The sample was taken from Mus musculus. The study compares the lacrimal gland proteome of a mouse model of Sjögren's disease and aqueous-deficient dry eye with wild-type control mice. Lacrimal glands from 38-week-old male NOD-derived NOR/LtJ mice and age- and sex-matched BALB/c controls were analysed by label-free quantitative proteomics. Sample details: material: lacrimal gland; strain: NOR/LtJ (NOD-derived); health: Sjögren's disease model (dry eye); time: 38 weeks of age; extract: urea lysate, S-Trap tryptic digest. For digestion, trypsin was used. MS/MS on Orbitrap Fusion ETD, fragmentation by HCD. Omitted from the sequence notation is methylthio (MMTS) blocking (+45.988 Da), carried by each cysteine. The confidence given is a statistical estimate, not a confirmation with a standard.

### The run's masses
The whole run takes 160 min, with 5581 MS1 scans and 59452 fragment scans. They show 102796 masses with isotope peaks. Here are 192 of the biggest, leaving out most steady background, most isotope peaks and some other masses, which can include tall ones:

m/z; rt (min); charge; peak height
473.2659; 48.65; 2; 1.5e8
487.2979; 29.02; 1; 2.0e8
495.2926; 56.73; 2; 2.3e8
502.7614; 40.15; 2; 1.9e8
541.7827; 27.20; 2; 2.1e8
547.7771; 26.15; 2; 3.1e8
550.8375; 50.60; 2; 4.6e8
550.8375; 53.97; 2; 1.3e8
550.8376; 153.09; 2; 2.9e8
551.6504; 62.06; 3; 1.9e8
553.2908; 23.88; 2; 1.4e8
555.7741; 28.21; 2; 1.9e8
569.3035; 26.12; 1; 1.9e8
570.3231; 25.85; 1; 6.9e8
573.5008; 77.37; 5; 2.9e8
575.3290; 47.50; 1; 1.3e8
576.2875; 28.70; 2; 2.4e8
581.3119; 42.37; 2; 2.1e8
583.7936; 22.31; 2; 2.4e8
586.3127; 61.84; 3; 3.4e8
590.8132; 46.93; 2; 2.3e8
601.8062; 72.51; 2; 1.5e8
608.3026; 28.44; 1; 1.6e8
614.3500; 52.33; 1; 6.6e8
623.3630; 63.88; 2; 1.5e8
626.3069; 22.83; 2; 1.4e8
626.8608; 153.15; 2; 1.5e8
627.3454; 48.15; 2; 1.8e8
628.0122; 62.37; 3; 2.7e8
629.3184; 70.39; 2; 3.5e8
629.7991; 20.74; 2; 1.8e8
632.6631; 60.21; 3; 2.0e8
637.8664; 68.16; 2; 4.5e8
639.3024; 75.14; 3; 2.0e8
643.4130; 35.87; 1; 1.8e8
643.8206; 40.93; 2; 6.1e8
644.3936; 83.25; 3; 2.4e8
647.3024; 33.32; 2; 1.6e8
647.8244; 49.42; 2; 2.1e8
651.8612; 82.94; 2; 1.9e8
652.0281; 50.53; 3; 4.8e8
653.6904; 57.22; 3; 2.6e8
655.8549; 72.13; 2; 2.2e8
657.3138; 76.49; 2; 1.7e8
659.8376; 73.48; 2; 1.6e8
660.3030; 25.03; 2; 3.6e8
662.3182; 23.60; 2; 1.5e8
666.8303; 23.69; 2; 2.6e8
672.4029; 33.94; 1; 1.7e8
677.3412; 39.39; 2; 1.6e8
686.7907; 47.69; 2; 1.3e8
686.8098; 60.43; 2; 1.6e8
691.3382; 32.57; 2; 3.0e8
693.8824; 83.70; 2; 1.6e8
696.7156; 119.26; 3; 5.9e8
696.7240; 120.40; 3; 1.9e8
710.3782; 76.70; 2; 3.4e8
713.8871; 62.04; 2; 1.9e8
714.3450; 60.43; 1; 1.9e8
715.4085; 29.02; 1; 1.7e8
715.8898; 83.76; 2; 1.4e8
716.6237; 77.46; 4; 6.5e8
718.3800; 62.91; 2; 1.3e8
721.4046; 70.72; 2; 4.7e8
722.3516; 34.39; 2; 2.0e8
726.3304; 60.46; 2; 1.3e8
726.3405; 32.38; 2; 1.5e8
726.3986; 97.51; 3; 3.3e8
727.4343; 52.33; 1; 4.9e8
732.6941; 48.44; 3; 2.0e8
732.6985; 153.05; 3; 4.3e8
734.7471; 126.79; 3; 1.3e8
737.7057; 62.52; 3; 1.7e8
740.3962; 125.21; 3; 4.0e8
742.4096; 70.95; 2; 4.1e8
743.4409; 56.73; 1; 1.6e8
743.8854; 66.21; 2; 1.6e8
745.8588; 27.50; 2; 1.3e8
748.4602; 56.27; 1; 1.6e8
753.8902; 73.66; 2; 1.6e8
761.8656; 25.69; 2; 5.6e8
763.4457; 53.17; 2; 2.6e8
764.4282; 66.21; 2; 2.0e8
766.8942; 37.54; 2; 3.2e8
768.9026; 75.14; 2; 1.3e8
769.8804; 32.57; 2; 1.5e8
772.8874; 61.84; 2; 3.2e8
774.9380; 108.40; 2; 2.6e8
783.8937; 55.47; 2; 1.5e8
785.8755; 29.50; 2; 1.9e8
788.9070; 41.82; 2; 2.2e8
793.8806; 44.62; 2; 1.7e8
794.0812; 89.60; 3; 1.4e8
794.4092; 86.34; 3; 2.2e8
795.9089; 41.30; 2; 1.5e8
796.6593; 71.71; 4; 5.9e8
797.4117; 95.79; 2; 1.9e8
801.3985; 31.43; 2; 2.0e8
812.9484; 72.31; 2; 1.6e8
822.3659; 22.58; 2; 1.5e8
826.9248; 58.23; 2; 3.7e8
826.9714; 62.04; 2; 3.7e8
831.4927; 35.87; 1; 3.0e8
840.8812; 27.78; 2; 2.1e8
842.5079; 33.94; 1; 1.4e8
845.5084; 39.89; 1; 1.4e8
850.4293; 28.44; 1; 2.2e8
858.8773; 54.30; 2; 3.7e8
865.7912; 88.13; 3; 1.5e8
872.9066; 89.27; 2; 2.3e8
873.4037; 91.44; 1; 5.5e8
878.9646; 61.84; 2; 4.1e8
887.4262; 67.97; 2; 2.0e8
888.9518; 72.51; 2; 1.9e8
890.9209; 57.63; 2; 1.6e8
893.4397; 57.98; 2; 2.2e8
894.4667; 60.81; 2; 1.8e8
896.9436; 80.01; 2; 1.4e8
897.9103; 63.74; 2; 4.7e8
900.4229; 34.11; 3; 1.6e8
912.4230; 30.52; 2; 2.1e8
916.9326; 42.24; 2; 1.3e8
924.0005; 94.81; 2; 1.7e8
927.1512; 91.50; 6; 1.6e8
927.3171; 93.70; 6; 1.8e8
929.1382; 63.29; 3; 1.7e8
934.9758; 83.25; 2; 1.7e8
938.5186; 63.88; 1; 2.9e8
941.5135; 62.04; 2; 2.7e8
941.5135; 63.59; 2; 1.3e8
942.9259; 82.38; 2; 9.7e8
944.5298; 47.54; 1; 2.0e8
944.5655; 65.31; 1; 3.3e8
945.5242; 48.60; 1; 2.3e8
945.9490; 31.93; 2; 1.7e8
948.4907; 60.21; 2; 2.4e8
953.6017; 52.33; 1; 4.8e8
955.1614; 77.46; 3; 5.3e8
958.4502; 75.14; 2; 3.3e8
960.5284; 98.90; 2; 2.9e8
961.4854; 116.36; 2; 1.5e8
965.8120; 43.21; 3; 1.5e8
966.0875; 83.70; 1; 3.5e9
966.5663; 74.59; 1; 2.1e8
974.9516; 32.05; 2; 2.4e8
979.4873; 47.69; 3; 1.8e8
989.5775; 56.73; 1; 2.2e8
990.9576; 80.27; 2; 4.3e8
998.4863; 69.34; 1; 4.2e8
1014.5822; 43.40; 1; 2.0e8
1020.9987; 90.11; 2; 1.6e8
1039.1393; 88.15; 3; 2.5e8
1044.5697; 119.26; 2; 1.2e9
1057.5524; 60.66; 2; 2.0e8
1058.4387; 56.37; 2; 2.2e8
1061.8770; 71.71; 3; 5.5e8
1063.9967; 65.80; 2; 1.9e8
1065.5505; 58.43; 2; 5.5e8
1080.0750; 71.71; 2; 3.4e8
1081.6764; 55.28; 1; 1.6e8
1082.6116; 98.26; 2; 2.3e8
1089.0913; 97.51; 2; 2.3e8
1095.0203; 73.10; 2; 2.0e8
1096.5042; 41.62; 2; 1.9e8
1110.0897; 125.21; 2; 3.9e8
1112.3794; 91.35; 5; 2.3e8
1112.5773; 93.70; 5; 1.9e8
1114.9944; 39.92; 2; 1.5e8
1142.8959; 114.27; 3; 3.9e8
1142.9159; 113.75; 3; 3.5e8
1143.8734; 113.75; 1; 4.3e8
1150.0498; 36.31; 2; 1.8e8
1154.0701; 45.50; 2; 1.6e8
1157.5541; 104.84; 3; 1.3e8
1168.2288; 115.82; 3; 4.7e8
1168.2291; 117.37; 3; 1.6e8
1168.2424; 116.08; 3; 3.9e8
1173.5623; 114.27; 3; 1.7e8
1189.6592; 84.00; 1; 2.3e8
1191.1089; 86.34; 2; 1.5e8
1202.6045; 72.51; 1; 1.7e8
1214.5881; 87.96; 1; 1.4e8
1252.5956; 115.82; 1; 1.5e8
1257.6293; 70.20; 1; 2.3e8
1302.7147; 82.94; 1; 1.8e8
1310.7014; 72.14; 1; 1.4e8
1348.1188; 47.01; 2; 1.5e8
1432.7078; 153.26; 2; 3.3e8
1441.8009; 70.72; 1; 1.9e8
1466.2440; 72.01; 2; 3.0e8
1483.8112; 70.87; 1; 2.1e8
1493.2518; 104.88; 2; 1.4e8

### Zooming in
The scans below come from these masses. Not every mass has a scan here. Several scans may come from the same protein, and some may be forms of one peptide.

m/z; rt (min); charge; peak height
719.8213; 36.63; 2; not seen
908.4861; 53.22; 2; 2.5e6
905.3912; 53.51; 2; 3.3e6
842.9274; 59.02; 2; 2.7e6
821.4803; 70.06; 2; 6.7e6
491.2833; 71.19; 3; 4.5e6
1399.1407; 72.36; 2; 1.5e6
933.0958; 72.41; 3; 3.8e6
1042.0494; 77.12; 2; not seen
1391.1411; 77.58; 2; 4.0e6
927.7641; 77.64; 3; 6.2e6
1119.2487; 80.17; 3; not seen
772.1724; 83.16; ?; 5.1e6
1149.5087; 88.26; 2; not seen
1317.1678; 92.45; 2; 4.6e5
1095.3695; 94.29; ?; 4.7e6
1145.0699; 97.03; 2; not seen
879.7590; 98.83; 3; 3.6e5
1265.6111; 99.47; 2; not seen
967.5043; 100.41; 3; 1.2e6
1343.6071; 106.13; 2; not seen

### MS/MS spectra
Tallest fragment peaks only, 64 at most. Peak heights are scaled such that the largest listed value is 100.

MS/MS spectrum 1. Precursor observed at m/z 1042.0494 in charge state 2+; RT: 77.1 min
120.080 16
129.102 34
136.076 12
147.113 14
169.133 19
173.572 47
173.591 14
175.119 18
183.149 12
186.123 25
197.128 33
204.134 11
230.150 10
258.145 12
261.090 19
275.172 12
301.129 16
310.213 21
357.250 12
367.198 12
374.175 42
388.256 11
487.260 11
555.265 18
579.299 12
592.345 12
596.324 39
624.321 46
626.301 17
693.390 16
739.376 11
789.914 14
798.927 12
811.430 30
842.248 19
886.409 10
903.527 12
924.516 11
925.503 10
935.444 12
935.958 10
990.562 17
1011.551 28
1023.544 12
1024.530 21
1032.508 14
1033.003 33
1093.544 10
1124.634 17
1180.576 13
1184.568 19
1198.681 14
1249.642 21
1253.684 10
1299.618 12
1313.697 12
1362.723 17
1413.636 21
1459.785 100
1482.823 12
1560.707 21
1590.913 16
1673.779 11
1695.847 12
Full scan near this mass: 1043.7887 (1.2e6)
Plausible peptides:
  MELLHPLGSDSPITGFLQK	99%
From: Methylmalonyl-CoA epimerase, mitochondrial (Mcee, Q9D1I5)
Matched peaks:
120.080 16 immonium F
129.102 34 y1-H2O
136.076 12 unknown
147.113 14 y1
169.133 19 unknown
173.572 47 unknown
173.591 14 unknown
175.119 18 unknown
183.149 12 unknown
186.123 25 unknown
197.128 33 unknown
204.134 11 unknown
230.150 10 unknown
258.145 12 y2-NH3
261.090 19 b2
275.172 12 y2
301.129 16 unknown
310.213 21 unknown
357.250 12 unknown
367.198 12 unknown
374.175 42 b3
388.256 11 y3
487.260 11 b4
555.265 18 unknown
579.299 12 unknown
592.345 12 y5
596.324 39 a5
624.321 46 b5
626.301 17 unknown
693.390 16 y6
739.376 11 unknown
789.914 14 y15-H2O++
798.927 12 y15++
811.430 30 unknown
842.248 19 unknown
886.409 10 unknown
903.527 12 y8
924.516 11 unknown
925.503 10 unknown
935.444 12 unknown
935.958 10 unknown
990.562 17 y9
1011.551 28 unknown
1023.544 12 unknown
1024.530 21 unknown
1032.508 14 unknown
1033.003 33 unknown
1093.544 10 b10
1124.634 17 unknown
1180.576 13 b11
1184.568 19 unknown
1198.681 14 unknown
1249.642 21 y12
1253.684 10 unknown
1299.618 12 unknown
1313.697 12 unknown
1362.723 17 y13
1413.636 21 unknown
1459.785 100 y14
1482.823 12 unknown
1560.707 21 unknown
1590.913 16 unknown
1673.779 11 unknown
1695.847 12 b16

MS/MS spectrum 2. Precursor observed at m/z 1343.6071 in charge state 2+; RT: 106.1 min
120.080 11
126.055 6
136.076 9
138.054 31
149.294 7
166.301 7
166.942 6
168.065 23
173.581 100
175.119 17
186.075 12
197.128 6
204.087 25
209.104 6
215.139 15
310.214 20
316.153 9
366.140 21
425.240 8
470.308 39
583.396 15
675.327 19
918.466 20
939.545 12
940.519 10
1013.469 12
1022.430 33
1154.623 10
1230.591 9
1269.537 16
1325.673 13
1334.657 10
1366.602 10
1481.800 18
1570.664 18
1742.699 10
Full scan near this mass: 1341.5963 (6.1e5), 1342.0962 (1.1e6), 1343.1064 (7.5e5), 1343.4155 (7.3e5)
Plausible peptides:
  LTLVDTPGFGDSVDCSDCWLPVVR	90%
From: Septin-1 (Septin1, P42209)
Matched peaks:
120.080 11 immonium F
126.055 6 unknown
136.076 9 unknown
138.054 31 unknown
149.294 7 unknown
166.301 7 unknown
166.942 6 unknown
168.065 23 unknown
173.581 100 unknown
175.119 17 y1
186.075 12 unknown
197.128 6 b2-H2O
204.087 25 unknown
209.104 6 unknown
215.139 15 b2
310.214 20 b3-H2O
316.153 9 int VDT
366.140 21 unknown
425.240 8 unknown
470.308 39 y4
583.396 15 y5
675.327 19 unknown
918.466 20 y7
939.545 12 unknown
940.519 10 unknown
1013.469 12 unknown
1022.430 33 y18++
1154.623 10 unknown
1230.591 9 unknown
1269.537 16 y10
1325.673 13 unknown
1334.657 10 unknown
1366.602 10 unknown
1481.800 18 unknown
1570.664 18 y13
1742.699 10 y15

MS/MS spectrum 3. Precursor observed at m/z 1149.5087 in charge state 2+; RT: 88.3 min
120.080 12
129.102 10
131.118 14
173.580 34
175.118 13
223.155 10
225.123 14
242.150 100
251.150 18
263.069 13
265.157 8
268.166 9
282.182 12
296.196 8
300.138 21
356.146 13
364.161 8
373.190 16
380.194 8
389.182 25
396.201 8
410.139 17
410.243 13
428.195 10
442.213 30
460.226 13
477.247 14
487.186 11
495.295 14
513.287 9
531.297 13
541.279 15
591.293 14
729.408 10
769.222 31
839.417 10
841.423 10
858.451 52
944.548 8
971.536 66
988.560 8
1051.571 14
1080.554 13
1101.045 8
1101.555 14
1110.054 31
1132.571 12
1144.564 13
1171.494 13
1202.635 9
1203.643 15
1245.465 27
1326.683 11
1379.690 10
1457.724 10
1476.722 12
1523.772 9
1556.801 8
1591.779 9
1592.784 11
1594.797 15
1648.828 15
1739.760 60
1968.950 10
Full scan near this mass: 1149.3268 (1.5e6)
Plausible peptides:
  LQMSVPGILNPHEIPEEMCD	90%
From: Exportin-1 (Xpo1, Q6P5F9)
Matched peaks:
120.080 12 unknown
129.102 10 unknown
131.118 14 unknown
173.580 34 unknown
175.118 13 unknown
223.155 10 unknown
225.123 14 b2-NH3
242.150 100 b2
251.150 18 unknown
263.069 13 unknown
265.157 8 unknown
268.166 9 int PGI
282.182 12 unknown
296.196 8 unknown
300.138 21 unknown
356.146 13 int PEE
364.161 8 int PHE
373.190 16 b3
380.194 8 int HEI
389.182 25 unknown
396.201 8 unknown
410.139 17 unknown
410.243 13 unknown
428.195 10 unknown
442.213 30 b4-H2O
460.226 13 b4
477.247 14 int PHEI
487.186 11 int PEEM
495.295 14 int PGILN
513.287 9 unknown
531.297 13 unknown
541.279 15 b5-H2O
591.293 14 unknown
729.408 10 unknown
769.222 31 y6
839.417 10 unknown
841.423 10 unknown
858.451 52 unknown
944.548 8 unknown
971.536 66 unknown
988.560 8 unknown
1051.571 14 unknown
1080.554 13 unknown
1101.045 8 unknown
1101.555 14 unknown
1110.054 31 unknown
1132.571 12 unknown
1144.564 13 unknown
1171.494 13 unknown
1202.635 9 unknown
1203.643 15 unknown
1245.465 27 y10
1326.683 11 unknown
1379.690 10 unknown
1457.724 10 unknown
1476.722 12 unknown
1523.772 9 unknown
1556.801 8 unknown
1591.779 9 unknown
1592.784 11 unknown
1594.797 15 unknown
1648.828 15 unknown
1739.760 60 y15
1968.950 10 unknown

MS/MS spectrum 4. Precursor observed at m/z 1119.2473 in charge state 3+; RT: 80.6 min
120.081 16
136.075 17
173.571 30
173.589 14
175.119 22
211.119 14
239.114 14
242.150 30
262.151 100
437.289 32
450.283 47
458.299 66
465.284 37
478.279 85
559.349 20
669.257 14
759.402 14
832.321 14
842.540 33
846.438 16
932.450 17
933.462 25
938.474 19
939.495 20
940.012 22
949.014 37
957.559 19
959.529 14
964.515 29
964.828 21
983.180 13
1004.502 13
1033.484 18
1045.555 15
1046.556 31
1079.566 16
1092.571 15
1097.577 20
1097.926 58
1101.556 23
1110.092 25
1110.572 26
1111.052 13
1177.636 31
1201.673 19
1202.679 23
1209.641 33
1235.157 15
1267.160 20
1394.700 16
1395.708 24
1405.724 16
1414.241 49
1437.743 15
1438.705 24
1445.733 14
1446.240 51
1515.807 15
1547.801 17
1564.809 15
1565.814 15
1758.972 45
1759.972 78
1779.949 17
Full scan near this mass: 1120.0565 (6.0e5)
Plausible peptides: none found

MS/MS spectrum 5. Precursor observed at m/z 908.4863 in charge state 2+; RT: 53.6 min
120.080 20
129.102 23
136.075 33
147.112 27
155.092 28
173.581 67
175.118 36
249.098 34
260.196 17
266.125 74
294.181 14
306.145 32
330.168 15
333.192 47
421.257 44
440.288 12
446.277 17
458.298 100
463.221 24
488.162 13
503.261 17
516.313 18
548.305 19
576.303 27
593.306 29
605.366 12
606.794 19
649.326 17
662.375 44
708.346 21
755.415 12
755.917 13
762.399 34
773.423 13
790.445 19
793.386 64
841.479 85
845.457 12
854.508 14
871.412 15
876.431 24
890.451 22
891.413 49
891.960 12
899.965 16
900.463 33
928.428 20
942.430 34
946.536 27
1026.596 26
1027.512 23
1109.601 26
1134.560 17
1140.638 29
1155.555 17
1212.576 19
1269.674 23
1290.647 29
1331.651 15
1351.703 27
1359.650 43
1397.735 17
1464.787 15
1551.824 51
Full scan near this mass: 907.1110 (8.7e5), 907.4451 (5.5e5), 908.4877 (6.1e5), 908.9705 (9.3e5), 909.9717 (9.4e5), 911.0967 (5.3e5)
Plausible peptides:
  AAYLQENGKPLDEVLR	99%
From: Annexin A1 (Anxa1, P10107)
Matched peaks:
120.080 20 unknown
129.102 23 unknown
136.075 33 immonium Y
147.112 27 unknown
155.092 28 unknown
173.581 67 unknown
175.118 36 y1
249.098 34 unknown
260.196 17 unknown
266.125 74 unknown
294.181 14 unknown
306.145 32 b3
330.168 15 unknown
333.192 47 unknown
421.257 44 unknown
440.288 12 unknown
446.277 17 unknown
458.298 100 unknown
463.221 24 unknown
488.162 13 unknown
503.261 17 unknown
516.313 18 y4
548.305 19 unknown
576.303 27 unknown
593.306 29 unknown
605.366 12 unknown
606.794 19 unknown
649.326 17 unknown
662.375 44 unknown
708.346 21 unknown
755.415 12 unknown
755.917 13 y13++
762.399 34 unknown
773.423 13 unknown
790.445 19 unknown
793.386 64 unknown
841.479 85 y7
845.457 12 unknown
854.508 14 unknown
871.412 15 unknown
876.431 24 unknown
890.451 22 unknown
891.413 49 unknown
891.960 12 unknown
899.965 16 p-NH3++
900.463 33 p-NH3++ isotope
928.428 20 unknown
942.430 34 unknown
946.536 27 unknown
1026.596 26 y9
1027.512 23 unknown
1109.601 26 unknown
1134.560 17 unknown
1140.638 29 y10
1155.555 17 unknown
1212.576 19 unknown
1269.674 23 y11
1290.647 29 unknown
1331.651 15 unknown
1351.703 27 unknown
1359.650 43 unknown
1397.735 17 y12
1464.787 15 unknown
1551.824 51 unknown
Probably co-isolated: HQSLGGQYGVQGFPTIK (2+), giving y1 147.112, y2 260.196, b2 266.125, y4 458.298, y5 605.366, b7 708.346, y7 790.445, b9 928.428, y9 946.536, y10 1109.601, b11 1155.555, b12 1212.576, y13 1351.703, b13 1359.650, y14 1464.787, y15 1551.824

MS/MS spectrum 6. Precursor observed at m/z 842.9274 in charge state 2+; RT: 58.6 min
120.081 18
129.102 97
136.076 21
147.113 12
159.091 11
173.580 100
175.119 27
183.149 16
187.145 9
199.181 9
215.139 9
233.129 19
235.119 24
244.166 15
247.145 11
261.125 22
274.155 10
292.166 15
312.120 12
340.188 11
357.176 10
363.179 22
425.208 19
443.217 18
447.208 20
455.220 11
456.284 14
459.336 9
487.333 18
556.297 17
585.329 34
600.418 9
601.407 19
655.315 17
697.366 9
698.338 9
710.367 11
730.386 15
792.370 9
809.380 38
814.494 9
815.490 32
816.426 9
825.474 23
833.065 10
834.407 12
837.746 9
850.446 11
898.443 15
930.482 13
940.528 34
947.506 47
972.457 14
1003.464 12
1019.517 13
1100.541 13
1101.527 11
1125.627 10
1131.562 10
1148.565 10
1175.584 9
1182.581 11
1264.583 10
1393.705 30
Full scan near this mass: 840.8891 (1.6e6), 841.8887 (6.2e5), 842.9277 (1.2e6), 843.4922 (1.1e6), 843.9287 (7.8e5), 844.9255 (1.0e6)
Plausible peptides:
  KYPYWPHQPIENL	90%
From: ATP synthase peripheral stalk subunit d, mitochondrial (Atp5pd, Q9DCX2)
Matched peaks:
120.081 18 unknown
129.102 97 unknown
136.076 21 immonium Y
147.113 12 unknown
159.091 11 immonium W
173.580 100 unknown
175.119 27 unknown
183.149 16 unknown
187.145 9 unknown
199.181 9 unknown
215.139 9 unknown
233.129 19 unknown
235.119 24 unknown
244.166 15 unknown
247.145 11 unknown
261.125 22 unknown
274.155 10 b2-H2O
292.166 15 b2
312.120 12 unknown
340.188 11 int PIE
357.176 10 y3-H2O
363.179 22 int PHQ
425.208 19 unknown
443.217 18 unknown
447.208 20 int PYW
455.220 11 unknown
456.284 14 unknown
459.336 9 unknown
487.333 18 unknown
556.297 17 unknown
585.329 34 y5
600.418 9 unknown
601.407 19 unknown
655.315 17 unknown
697.366 9 y11++
698.338 9 unknown
710.367 11 unknown
730.386 15 unknown
792.370 9 unknown
809.380 38 int PYWPHQ
814.494 9 unknown
815.490 32 unknown
816.426 9 unknown
825.474 23 unknown
833.065 10 unknown
834.407 12 p-NH3++
837.746 9 unknown
850.446 11 y7
898.443 15 unknown
930.482 13 y8-NH3
940.528 34 unknown
947.506 47 y8
972.457 14 unknown
1003.464 12 unknown
1019.517 13 unknown
1100.541 13 b8
1101.527 11 unknown
1125.627 10 unknown
1131.562 10 unknown
1148.565 10 unknown
1175.584 9 unknown
1182.581 11 unknown
1264.583 10 unknown
1393.705 30 y11

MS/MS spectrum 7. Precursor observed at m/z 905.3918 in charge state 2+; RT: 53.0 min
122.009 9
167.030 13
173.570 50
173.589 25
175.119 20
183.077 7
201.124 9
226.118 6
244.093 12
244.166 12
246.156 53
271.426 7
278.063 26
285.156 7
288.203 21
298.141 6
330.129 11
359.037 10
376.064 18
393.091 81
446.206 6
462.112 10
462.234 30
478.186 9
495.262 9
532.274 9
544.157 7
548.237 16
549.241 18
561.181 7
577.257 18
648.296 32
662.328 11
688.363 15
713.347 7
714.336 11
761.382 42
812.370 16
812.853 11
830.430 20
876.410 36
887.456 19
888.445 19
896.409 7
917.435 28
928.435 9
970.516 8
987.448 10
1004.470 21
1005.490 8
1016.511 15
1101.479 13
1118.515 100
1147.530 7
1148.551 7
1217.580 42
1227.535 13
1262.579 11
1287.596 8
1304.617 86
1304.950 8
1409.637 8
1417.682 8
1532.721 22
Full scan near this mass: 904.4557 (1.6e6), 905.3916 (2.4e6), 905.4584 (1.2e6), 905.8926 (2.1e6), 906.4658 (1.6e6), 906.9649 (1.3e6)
Plausible peptides:
  CQDLSVNQDLADTDAR	99%
From: Annexin A1 (Anxa1, P10107)
Matched peaks:
122.009 9 a1
167.030 13 unknown
173.570 50 unknown
173.589 25 unknown
175.119 20 y1
183.077 7 unknown
201.124 9 int LS
226.118 6 unknown
244.093 12 int QD
244.166 12 unknown
246.156 53 y2
271.426 7 unknown
278.063 26 b2
285.156 7 unknown
288.203 21 unknown
298.141 6 unknown
330.129 11 unknown
359.037 10 unknown
376.064 18 b3-NH3
393.091 81 b3
446.206 6 unknown
462.112 10 unknown
462.234 30 y4
478.186 9 unknown
495.262 9 unknown
532.274 9 unknown
544.157 7 unknown
548.237 16 unknown
549.241 18 unknown
561.181 7 unknown
577.257 18 y5
648.296 32 y6
662.328 11 unknown
688.363 15 unknown
713.347 7 unknown
714.336 11 unknown
761.382 42 y7
812.370 16 unknown
812.853 11 unknown
830.430 20 unknown
876.410 36 y8
887.456 19 unknown
888.445 19 unknown
896.409 7 unknown
917.435 28 unknown
928.435 9 unknown
970.516 8 unknown
987.448 10 y9-NH3
1004.470 21 y9
1005.490 8 unknown
1016.511 15 unknown
1101.479 13 y10-NH3
1118.515 100 y10
1147.530 7 unknown
1148.551 7 unknown
1217.580 42 y11
1227.535 13 unknown
1262.579 11 unknown
1287.596 8 y12-NH3
1304.617 86 y12
1304.950 8 unknown
1409.637 8 unknown
1417.682 8 y13
1532.721 22 y14

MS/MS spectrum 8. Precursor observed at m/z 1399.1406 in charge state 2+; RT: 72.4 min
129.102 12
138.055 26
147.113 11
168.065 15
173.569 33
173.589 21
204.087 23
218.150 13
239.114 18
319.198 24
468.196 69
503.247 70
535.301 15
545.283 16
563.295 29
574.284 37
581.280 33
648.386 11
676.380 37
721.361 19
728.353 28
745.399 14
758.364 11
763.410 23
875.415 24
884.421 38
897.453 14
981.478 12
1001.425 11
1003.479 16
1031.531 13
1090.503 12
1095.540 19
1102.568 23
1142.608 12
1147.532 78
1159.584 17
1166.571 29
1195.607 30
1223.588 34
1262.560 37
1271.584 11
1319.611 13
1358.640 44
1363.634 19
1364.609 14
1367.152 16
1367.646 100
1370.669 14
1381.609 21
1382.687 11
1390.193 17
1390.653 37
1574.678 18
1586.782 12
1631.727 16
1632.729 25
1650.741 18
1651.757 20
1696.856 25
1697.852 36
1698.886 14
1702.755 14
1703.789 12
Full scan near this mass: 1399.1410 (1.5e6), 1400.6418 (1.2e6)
Plausible peptides:
  HTGPGILSM(+15.99)ANAGPNTN(+0.98)GSQFFICTAK	98%
From: Peptidyl-prolyl cis-trans isomerase A (Ppia, P17742)
Matched peaks:
129.102 12 y1-H2O
138.055 26 unknown
147.113 11 y1
168.065 15 unknown
173.569 33 unknown
173.589 21 unknown
204.087 23 unknown
218.150 13 y2
239.114 18 b2
319.198 24 y3
468.196 69 y4
503.247 70 unknown
535.301 15 a6
545.283 16 b6-H2O
563.295 29 b6
574.284 37 unknown
581.280 33 y5
648.386 11 a7
676.380 37 b7
721.361 19 unknown
728.353 28 y6
745.399 14 b8-H2O
758.364 11 unknown
763.410 23 b8
875.415 24 y7
884.421 38 unknown
897.453 14 unknown
981.478 12 b10
1001.425 11 unknown
1003.479 16 y8
1031.531 13 b11-CH4SO
1090.503 12 y9
1095.540 19 b11
1102.568 23 b12-CH4SO
1142.608 12 unknown
1147.532 78 y10
1159.584 17 b13-CH4SO
1166.571 29 b12
1195.607 30 unknown
1223.588 34 b13
1262.560 37 y11
1271.584 11 y25-NH3++
1319.611 13 unknown
1358.640 44 unknown
1363.634 19 unknown
1364.609 14 unknown
1367.152 16 p-CH4SO++
1367.646 100 unknown
1370.669 14 unknown
1381.609 21 unknown
1382.687 11 unknown
1390.193 17 unknown
1390.653 37 unknown
1574.678 18 unknown
1586.782 12 unknown
1631.727 16 y15
1632.729 25 b17-H2O
1650.741 18 b17
1651.757 20 b17 isotope
1696.856 25 unknown
1697.852 36 unknown
1698.886 14 unknown
1702.755 14 y16
1703.789 12 unknown

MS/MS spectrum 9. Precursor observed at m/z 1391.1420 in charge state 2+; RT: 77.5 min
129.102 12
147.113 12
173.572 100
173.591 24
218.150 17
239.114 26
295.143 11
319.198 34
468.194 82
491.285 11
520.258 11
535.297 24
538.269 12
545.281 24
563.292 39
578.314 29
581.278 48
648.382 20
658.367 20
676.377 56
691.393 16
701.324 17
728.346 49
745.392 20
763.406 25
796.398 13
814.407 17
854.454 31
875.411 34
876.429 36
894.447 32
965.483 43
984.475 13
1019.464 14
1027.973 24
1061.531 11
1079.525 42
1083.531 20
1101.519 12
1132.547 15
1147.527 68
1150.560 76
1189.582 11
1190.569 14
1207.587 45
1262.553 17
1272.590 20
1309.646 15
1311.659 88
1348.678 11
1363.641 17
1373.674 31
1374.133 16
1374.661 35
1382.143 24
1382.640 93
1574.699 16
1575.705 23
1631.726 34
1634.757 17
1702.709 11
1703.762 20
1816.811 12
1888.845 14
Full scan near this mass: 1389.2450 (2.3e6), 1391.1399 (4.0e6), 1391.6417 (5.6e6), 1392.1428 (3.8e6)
Compared with scan 8, the neutral mass is about 16.00 Da lighter. Shared peaks include that scan's y3, y4, y5, y6, y7, y10, y11 and y15. Shifted by that mass: that scan's b10 to 965.483, b11 to 1079.525, b12 to 1150.560, b13 to 1207.587, b17 to 1634.757.
Plausible peptides:
  HTGPGILSMANAGPNTN(+0.98)GSQFFICTAK	99%
From: Peptidyl-prolyl cis-trans isomerase A (Ppia, P17742)
Matched peaks:
129.102 12 y1-H2O
147.113 12 y1
173.572 100 unknown
173.591 24 unknown
218.150 17 y2
239.114 26 b2
295.143 11 int FF
319.198 34 y3
468.194 82 y4
491.285 11 unknown
520.258 11 unknown
535.297 24 a6
538.269 12 unknown
545.281 24 b6-H2O
563.292 39 b6
578.314 29 unknown
581.278 48 y5
648.382 20 a7
658.367 20 b7-H2O
676.377 56 b7
691.393 16 unknown
701.324 17 unknown
728.346 49 y6
745.392 20 b8-H2O
763.406 25 b8
796.398 13 unknown
814.407 17 unknown
854.454 31 unknown
875.411 34 y7
876.429 36 unknown
894.447 32 b9
965.483 43 b10
984.475 13 unknown
1019.464 14 unknown
1027.973 24 unknown
1061.531 11 unknown
1079.525 42 b11
1083.531 20 unknown
1101.519 12 unknown
1132.547 15 b12-H2O
1147.527 68 y10
1150.560 76 b12
1189.582 11 b13-H2O
1190.569 14 b13-NH3
1207.587 45 b13
1262.553 17 y11
1272.590 20 unknown
1309.646 15 unknown
1311.659 88 unknown
1348.678 11 unknown
1363.641 17 unknown
1373.674 31 unknown
1374.133 16 unknown
1374.661 35 unknown
1382.143 24 p-H2O++
1382.640 93 p-NH3++
1574.699 16 y14
1575.705 23 y14 isotope
1631.726 34 y15
1634.757 17 b17
1702.709 11 unknown
1703.762 20 unknown
1816.811 12 y17
1888.845 14 b20-H2O

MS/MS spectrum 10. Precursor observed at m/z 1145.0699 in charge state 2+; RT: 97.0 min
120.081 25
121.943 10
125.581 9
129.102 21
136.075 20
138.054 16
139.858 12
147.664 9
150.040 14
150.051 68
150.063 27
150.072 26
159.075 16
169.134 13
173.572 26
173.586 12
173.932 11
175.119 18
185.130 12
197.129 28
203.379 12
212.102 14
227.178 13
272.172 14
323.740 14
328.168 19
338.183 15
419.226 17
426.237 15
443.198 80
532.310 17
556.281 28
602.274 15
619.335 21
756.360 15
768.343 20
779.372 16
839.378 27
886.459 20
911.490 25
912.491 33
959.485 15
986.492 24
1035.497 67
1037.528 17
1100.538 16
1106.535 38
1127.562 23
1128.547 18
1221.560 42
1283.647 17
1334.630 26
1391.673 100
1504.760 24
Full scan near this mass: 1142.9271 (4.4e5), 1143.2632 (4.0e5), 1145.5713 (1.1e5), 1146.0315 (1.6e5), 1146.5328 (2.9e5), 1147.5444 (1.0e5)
Plausible peptides:
  SAAPVMDLLGLDAPVACSIANSK	99%
From: Stromal membrane-associated protein 2 (Smap2, Q7TN29)
Matched peaks:
120.081 25 unknown
121.943 10 unknown
125.581 9 unknown
129.102 21 y1-H2O
136.075 20 unknown
138.054 16 unknown
139.858 12 unknown
147.664 9 unknown
150.040 14 unknown
150.051 68 unknown
150.063 27 unknown
150.072 26 unknown
159.075 16 b2
169.134 13 unknown
173.572 26 unknown
173.586 12 unknown
173.932 11 unknown
175.119 18 unknown
185.130 12 unknown
197.129 28 unknown
203.379 12 unknown
212.102 14 b3-H2O
227.178 13 unknown
272.172 14 unknown
323.740 14 unknown
328.168 19 int PVM
338.183 15 unknown
419.226 17 y4
426.237 15 b5
443.198 80 int PVMD
532.310 17 y5
556.281 28 int PVMDL
602.274 15 y12-H2O++
619.335 21 y6
756.360 15 unknown
768.343 20 y7
779.372 16 unknown
839.378 27 y8
886.459 20 unknown
911.490 25 unknown
912.491 33 unknown
959.485 15 unknown
986.492 24 unknown
1035.497 67 y10
1037.528 17 unknown
1100.538 16 unknown
1106.535 38 y11
1127.562 23 unknown
1128.547 18 unknown
1221.560 42 y12
1283.647 17 unknown
1334.630 26 y13
1391.673 100 y14
1504.760 24 y15

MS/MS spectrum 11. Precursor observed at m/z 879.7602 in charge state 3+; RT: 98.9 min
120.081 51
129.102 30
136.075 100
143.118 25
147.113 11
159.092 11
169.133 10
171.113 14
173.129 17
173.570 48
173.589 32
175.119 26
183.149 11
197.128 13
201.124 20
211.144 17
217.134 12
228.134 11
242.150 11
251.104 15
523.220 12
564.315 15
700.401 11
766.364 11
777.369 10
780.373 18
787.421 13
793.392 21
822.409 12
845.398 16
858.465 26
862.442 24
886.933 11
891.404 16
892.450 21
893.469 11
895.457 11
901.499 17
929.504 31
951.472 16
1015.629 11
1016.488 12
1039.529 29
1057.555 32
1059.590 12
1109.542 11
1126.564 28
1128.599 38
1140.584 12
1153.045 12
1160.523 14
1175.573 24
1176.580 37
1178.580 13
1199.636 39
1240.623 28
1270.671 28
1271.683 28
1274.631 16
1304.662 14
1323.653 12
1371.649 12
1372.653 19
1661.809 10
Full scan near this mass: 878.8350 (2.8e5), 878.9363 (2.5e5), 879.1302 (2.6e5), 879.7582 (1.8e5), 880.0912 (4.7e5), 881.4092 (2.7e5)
Plausible peptides:
  GLYSDAELQQCLAAAQAASQHIFR	90%
From: Exosome complex component RRP46 (Exosc5, Q9CRA8)
Matched peaks:
120.081 51 immonium F
129.102 30 unknown
136.075 100 immonium Y
143.118 25 a2
147.113 11 unknown
159.092 11 unknown
169.133 10 unknown
171.113 14 b2
173.129 17 unknown
173.570 48 unknown
173.589 32 unknown
175.119 26 y1
183.149 11 unknown
197.128 13 unknown
201.124 20 unknown
211.144 17 unknown
217.134 12 unknown
228.134 11 unknown
242.150 11 unknown
251.104 15 unknown
523.220 12 unknown
564.315 15 unknown
700.401 11 y5
766.364 11 unknown
777.369 10 unknown
780.373 18 unknown
787.421 13 y6
793.392 21 unknown
822.409 12 y15-NH3++
845.398 16 unknown
858.465 26 y7
862.442 24 unknown
886.933 11 unknown
891.404 16 unknown
892.450 21 unknown
893.469 11 unknown
895.457 11 unknown
901.499 17 unknown
929.504 31 y8
951.472 16 y17++
1015.629 11 unknown
1016.488 12 unknown
1039.529 29 y9-H2O
1057.555 32 y9
1059.590 12 unknown
1109.542 11 unknown
1126.564 28 unknown
1128.599 38 y10
1140.584 12 unknown
1153.045 12 unknown
1160.523 14 unknown
1175.573 24 unknown
1176.580 37 unknown
1178.580 13 unknown
1199.636 39 y11
1240.623 28 unknown
1270.671 28 y12
1271.683 28 y12 isotope
1274.631 16 unknown
1304.662 14 unknown
1323.653 12 unknown
1371.649 12 unknown
1372.653 19 unknown
1661.809 10 unknown

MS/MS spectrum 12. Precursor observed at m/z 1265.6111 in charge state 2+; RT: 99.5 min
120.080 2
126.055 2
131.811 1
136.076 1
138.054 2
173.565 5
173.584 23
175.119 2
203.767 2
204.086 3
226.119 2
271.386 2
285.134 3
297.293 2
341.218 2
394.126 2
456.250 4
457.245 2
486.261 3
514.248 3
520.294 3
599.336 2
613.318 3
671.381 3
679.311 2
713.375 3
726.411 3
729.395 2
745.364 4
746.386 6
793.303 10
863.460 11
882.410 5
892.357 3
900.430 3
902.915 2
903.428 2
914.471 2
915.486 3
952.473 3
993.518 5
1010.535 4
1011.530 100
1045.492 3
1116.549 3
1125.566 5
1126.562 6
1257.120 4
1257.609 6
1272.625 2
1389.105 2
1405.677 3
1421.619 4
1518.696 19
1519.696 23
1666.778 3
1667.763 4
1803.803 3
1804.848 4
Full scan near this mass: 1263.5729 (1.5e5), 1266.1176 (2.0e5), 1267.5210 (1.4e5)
Plausible peptides:
  LDINLLDNVVNCLYHGEGAQQR	90%
From: Exportin-1 (Xpo1, Q6P5F9)
Matched peaks:
120.080 2 unknown
126.055 2 unknown
131.811 1 unknown
136.076 1 immonium Y
138.054 2 unknown
173.565 5 unknown
173.584 23 unknown
175.119 2 y1
203.767 2 unknown
204.086 3 unknown
226.119 2 unknown
271.386 2 unknown
285.134 3 unknown
297.293 2 unknown
341.218 2 unknown
394.126 2 unknown
456.250 4 b4
457.245 2 unknown
486.261 3 unknown
514.248 3 unknown
520.294 3 unknown
599.336 2 unknown
613.318 3 unknown
671.381 3 unknown
679.311 2 unknown
713.375 3 unknown
726.411 3 unknown
729.395 2 unknown
745.364 4 y7
746.386 6 unknown
793.303 10 unknown
863.460 11 unknown
882.410 5 y8
892.357 3 unknown
900.430 3 unknown
902.915 2 unknown
903.428 2 unknown
914.471 2 unknown
915.486 3 unknown
952.473 3 unknown
993.518 5 b9-NH3
1010.535 4 unknown
1011.530 100 unknown
1045.492 3 y9
1116.549 3 unknown
1125.566 5 unknown
1126.562 6 unknown
1257.120 4 p-NH3++
1257.609 6 unknown
1272.625 2 unknown
1389.105 2 unknown
1405.677 3 unknown
1421.619 4 y12
1518.696 19 unknown
1519.696 23 unknown
1666.778 3 unknown
1667.763 4 unknown
1803.803 3 unknown
1804.848 4 unknown
Probably co-isolated: LGIDDLVHFDFMDPPAPETLMR (2+), giving y4 520.294, b7 726.411, b9 1010.535, y9 1011.530, b10 1125.566, y10 1126.562, y11 1257.609, b13 1518.696, y13 1519.696, y14 1666.778

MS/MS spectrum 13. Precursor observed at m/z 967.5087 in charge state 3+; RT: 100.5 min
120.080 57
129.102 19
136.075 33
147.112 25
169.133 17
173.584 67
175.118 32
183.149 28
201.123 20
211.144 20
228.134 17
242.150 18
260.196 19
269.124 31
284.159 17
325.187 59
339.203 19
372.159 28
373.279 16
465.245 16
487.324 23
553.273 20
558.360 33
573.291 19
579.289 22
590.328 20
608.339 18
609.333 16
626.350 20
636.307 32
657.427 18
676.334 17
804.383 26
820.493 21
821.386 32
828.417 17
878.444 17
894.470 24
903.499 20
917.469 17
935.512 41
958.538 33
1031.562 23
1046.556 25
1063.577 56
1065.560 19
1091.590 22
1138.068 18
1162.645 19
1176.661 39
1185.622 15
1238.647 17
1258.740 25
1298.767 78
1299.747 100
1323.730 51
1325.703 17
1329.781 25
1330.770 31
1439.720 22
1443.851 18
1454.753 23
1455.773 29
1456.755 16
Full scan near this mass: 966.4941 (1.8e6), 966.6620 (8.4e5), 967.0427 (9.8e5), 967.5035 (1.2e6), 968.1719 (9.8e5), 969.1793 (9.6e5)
Plausible peptides:
  ISTPLNPGNPVNNQMFIQDYVANLLK	90%
From: Exportin-1 (Xpo1, Q6P5F9)
Matched peaks:
120.080 57 immonium F
129.102 19 y1-H2O
136.075 33 immonium Y
147.112 25 y1
169.133 17 unknown
173.584 67 unknown
175.118 32 unknown
183.149 28 unknown
201.123 20 b2
211.144 20 unknown
228.134 17 unknown
242.150 18 unknown
260.196 19 y2
269.124 31 int NPG
284.159 17 b3-H2O
325.187 59 int PLN
339.203 19 unknown
372.159 28 unknown
373.279 16 y3
465.245 16 int PGNPV
487.324 23 y4
553.273 20 int PVNNQ
558.360 33 y5
573.291 19 unknown
579.289 22 int PGNPVN
590.328 20 unknown
608.339 18 b6-H2O
609.333 16 unknown
626.350 20 b6
636.307 32 unknown
657.427 18 y6
676.334 17 unknown
804.383 26 unknown
820.493 21 y7
821.386 32 unknown
828.417 17 unknown
878.444 17 unknown
894.470 24 b9
903.499 20 unknown
917.469 17 unknown
935.512 41 y8
958.538 33 unknown
1031.562 23 unknown
1046.556 25 y9-NH3
1063.577 56 y9
1065.560 19 unknown
1091.590 22 unknown
1138.068 18 y20++
1162.645 19 unknown
1176.661 39 y10
1185.622 15 unknown
1238.647 17 unknown
1258.740 25 unknown
1298.767 78 unknown
1299.747 100 unknown
1323.730 51 y11
1325.703 17 unknown
1329.781 25 unknown
1330.770 31 unknown
1439.720 22 unknown
1443.851 18 unknown
1454.753 23 y12
1455.773 29 unknown
1456.755 16 unknown

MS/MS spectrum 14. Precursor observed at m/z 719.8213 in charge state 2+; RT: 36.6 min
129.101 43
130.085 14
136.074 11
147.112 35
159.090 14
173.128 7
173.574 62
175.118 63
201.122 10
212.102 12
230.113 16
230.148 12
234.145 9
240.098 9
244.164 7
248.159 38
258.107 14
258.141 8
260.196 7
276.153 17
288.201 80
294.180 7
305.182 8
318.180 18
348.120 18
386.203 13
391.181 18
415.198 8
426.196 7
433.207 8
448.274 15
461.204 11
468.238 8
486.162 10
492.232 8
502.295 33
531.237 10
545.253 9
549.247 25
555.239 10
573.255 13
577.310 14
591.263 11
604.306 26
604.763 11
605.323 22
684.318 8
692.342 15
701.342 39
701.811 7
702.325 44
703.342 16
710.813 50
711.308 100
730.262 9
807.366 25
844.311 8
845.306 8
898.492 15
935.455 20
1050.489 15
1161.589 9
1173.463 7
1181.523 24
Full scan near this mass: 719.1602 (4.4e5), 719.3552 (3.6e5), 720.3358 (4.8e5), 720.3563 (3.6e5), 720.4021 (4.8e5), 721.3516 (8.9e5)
Plausible peptides:
  QEMDKDDESLTK	99%
From: Rho GDP-dissociation inhibitor 2 (Arhgdib, Q61599)
Matched peaks:
129.101 43 y1-H2O
130.085 14 y1-NH3
136.074 11 unknown
147.112 35 y1
159.090 14 unknown
173.128 7 unknown
173.574 62 unknown
175.118 63 unknown
201.122 10 unknown
212.102 12 unknown
230.113 16 a2
230.148 12 y2-H2O
234.145 9 unknown
240.098 9 b2-H2O
244.164 7 unknown
248.159 38 y2
258.107 14 b2
258.141 8 unknown
260.196 7 unknown
276.153 17 unknown
288.201 80 unknown
294.180 7 unknown
305.182 8 unknown
318.180 18 unknown
348.120 18 unknown
386.203 13 unknown
391.181 18 unknown
415.198 8 unknown
426.196 7 unknown
433.207 8 unknown
448.274 15 y4
461.204 11 unknown
468.238 8 y8++
486.162 10 b4-H2O
492.232 8 unknown
502.295 33 unknown
531.237 10 unknown
545.253 9 unknown
549.247 25 unknown
555.239 10 unknown
573.255 13 unknown
577.310 14 y5
591.263 11 y10++
604.306 26 unknown
604.763 11 unknown
605.323 22 unknown
684.318 8 unknown
692.342 15 y6
701.342 39 unknown
701.811 7 unknown
702.325 44 unknown
703.342 16 unknown
710.813 50 p-H2O++
711.308 100 p-NH3++
730.262 9 b6-NH3
807.366 25 y7
844.311 8 b7-H2O
845.306 8 unknown
898.492 15 unknown
935.455 20 y8
1050.489 15 y9
1161.589 9 unknown
1173.463 7 b10-H2O
1181.523 24 y10

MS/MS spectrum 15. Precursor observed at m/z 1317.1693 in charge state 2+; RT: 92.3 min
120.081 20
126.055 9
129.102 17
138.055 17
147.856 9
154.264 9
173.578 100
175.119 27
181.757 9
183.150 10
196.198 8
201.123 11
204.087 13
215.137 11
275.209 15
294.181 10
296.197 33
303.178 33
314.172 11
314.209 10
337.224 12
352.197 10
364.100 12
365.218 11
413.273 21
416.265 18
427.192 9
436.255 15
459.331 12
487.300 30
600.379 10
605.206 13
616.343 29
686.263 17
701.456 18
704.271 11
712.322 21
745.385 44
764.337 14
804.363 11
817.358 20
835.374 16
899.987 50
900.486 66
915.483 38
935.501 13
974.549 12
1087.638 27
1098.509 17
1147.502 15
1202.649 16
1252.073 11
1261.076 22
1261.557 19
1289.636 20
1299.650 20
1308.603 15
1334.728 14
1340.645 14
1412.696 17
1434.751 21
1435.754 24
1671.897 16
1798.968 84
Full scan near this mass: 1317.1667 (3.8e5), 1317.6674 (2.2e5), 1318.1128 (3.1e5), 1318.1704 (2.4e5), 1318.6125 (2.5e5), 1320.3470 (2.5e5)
Plausible peptides:
  LSLVCDSAPGPITMDLTGDLEALKK	99%
From: Rho GDP-dissociation inhibitor 2 (Arhgdib, Q61599)
Matched peaks:
120.081 20 unknown
126.055 9 unknown
129.102 17 y1-H2O
138.055 17 unknown
147.856 9 unknown
154.264 9 unknown
173.578 100 unknown
175.119 27 unknown
181.757 9 unknown
183.150 10 unknown
196.198 8 unknown
201.123 11 b2
204.087 13 unknown
215.137 11 unknown
275.209 15 y2
294.181 10 unknown
296.197 33 b3-H2O
303.178 33 unknown
314.172 11 int LEA
314.209 10 b3
337.224 12 unknown
352.197 10 unknown
364.100 12 int VCD
365.218 11 int PGPI
413.273 21 b4
416.265 18 unknown
427.192 9 unknown
436.255 15 unknown
459.331 12 y4
487.300 30 unknown
600.379 10 unknown
605.206 13 unknown
616.343 29 unknown
686.263 17 unknown
701.456 18 y6
704.271 11 unknown
712.322 21 unknown
745.385 44 unknown
764.337 14 b7
804.363 11 unknown
817.358 20 b8-H2O
835.374 16 b8
899.987 50 y17++
900.486 66 y17++ isotope
915.483 38 unknown
935.501 13 y18++
974.549 12 y9
1087.638 27 y10
1098.509 17 unknown
1147.502 15 unknown
1202.649 16 y11
1252.073 11 unknown
1261.076 22 unknown
1261.557 19 unknown
1289.636 20 unknown
1299.650 20 unknown
1308.603 15 unknown
1334.728 14 unknown
1340.645 14 unknown
1412.696 17 unknown
1434.751 21 y13
1435.754 24 y13 isotope
1671.897 16 unknown
1798.968 84 y17

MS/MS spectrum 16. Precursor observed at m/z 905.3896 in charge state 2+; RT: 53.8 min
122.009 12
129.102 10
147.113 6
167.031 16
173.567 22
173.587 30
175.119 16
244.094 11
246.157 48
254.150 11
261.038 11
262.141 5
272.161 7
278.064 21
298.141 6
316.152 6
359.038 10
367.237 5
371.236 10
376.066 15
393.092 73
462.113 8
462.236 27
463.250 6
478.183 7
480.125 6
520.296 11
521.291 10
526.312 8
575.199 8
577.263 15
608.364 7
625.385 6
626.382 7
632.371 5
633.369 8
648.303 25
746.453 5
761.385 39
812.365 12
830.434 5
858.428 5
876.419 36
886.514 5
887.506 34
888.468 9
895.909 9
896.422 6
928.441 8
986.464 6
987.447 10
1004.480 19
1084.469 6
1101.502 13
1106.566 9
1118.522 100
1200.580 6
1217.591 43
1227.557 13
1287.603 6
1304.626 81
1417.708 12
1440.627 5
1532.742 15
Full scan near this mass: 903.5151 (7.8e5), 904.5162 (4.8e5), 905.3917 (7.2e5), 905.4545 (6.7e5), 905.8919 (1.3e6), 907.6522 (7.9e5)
Same precursor as scan 7. Recurring here: that scan's y7, y8, y9, y10, y11, y12, y13 and y14.
Plausible peptides:
  CQDLSVNQDLADTDAR	99%
From: Annexin A1 (Anxa1, P10107)
Matched peaks:
122.009 12 a1
129.102 10 unknown
147.113 6 unknown
167.031 16 unknown
173.567 22 unknown
173.587 30 unknown
175.119 16 y1
244.094 11 int QD
246.157 48 y2
254.150 11 unknown
261.038 11 b2-NH3
262.141 5 unknown
272.161 7 unknown
278.064 21 b2
298.141 6 int DLS-H2O
316.152 6 int DLS
359.038 10 unknown
367.237 5 unknown
371.236 10 unknown
376.066 15 b3-NH3
393.092 73 b3
462.113 8 unknown
462.236 27 y4
463.250 6 unknown
478.183 7 unknown
480.125 6 unknown
520.296 11 unknown
521.291 10 unknown
526.312 8 unknown
575.199 8 b5-H2O
577.263 15 y5
608.364 7 unknown
625.385 6 unknown
626.382 7 unknown
632.371 5 unknown
633.369 8 unknown
648.303 25 y6
746.453 5 unknown
761.385 39 y7
812.365 12 unknown
830.434 5 unknown
858.428 5 unknown
876.419 36 y8
886.514 5 unknown
887.506 34 unknown
888.468 9 unknown
895.909 9 unknown
896.422 6 unknown
928.441 8 unknown
986.464 6 y9-H2O
987.447 10 y9-NH3
1004.480 19 y9
1084.469 6 unknown
1101.502 13 y10-NH3
1106.566 9 unknown
1118.522 100 y10
1200.580 6 y11-NH3
1217.591 43 y11
1227.557 13 unknown
1287.603 6 y12-NH3
1304.626 81 y12
1417.708 12 y13
1440.627 5 unknown
1532.742 15 y14

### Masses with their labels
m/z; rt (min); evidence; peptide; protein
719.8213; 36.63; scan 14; QEMDKDDESLTK; Arhgdib
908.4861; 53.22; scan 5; AAYLQENGKPLDEVLR; Anxa1
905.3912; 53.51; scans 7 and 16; CQDLSVNQDLADTDAR; Anxa1
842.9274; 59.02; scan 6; KYPYWPHQPIENL; Atp5pd
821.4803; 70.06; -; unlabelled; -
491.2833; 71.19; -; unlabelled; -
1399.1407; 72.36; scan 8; HTGPGILSM(+15.99)ANAGPNTN(+0.98)GSQFFICTAK; Ppia
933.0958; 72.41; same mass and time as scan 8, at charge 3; HTGPGILSM(+15.99)ANAGPNTN(+0.98)GSQFFICTAK; Ppia
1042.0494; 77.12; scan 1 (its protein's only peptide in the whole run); MELLHPLGSDSPITGFLQK; Mcee (rests on one peptide)
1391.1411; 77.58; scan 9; HTGPGILSMANAGPNTN(+0.98)GSQFFICTAK; Ppia
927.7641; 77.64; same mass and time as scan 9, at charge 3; HTGPGILSMANAGPNTN(+0.98)GSQFFICTAK; Ppia
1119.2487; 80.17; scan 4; unlabelled; -
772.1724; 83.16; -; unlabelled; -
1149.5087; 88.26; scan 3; LQMSVPGILNPHEIPEEMCD; Xpo1
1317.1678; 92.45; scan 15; LSLVCDSAPGPITMDLTGDLEALKK; Arhgdib
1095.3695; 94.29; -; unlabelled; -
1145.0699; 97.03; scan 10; SAAPVMDLLGLDAPVACSIANSK; Smap2
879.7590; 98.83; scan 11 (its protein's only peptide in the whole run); GLYSDAELQQCLAAAQAASQHIFR; Exosc5 (rests on one peptide)
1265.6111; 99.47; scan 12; LDINLLDNVVNCLYHGEGAQQR; Xpo1
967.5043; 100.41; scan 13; ISTPLNPGNPVNNQMFIQDYVANLLK; Xpo1
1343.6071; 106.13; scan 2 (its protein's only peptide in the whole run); LTLVDTPGFGDSVDCSDCWLPVVR; Septin1 (rests on one peptide)

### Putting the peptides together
- Scans 3, 12 and 13: 3 peptides of Exportin-1 (Xpo1, Q6P5F9). These scans cover residues 23-44, 958-983 and 1052-1071 of its 1071 residues.
- Scans 5, 7 and 16: 2 peptides of Annexin A1 (Anxa1, P10107). These scans cover residues 82-97 and 189-204 of its 346 residues.
- Scans 14 and 15: 2 peptides of Rho GDP-dissociation inhibitor 2 (Arhgdib, Q61599). These scans cover residues 35-46 and 71-95 of its 200 residues.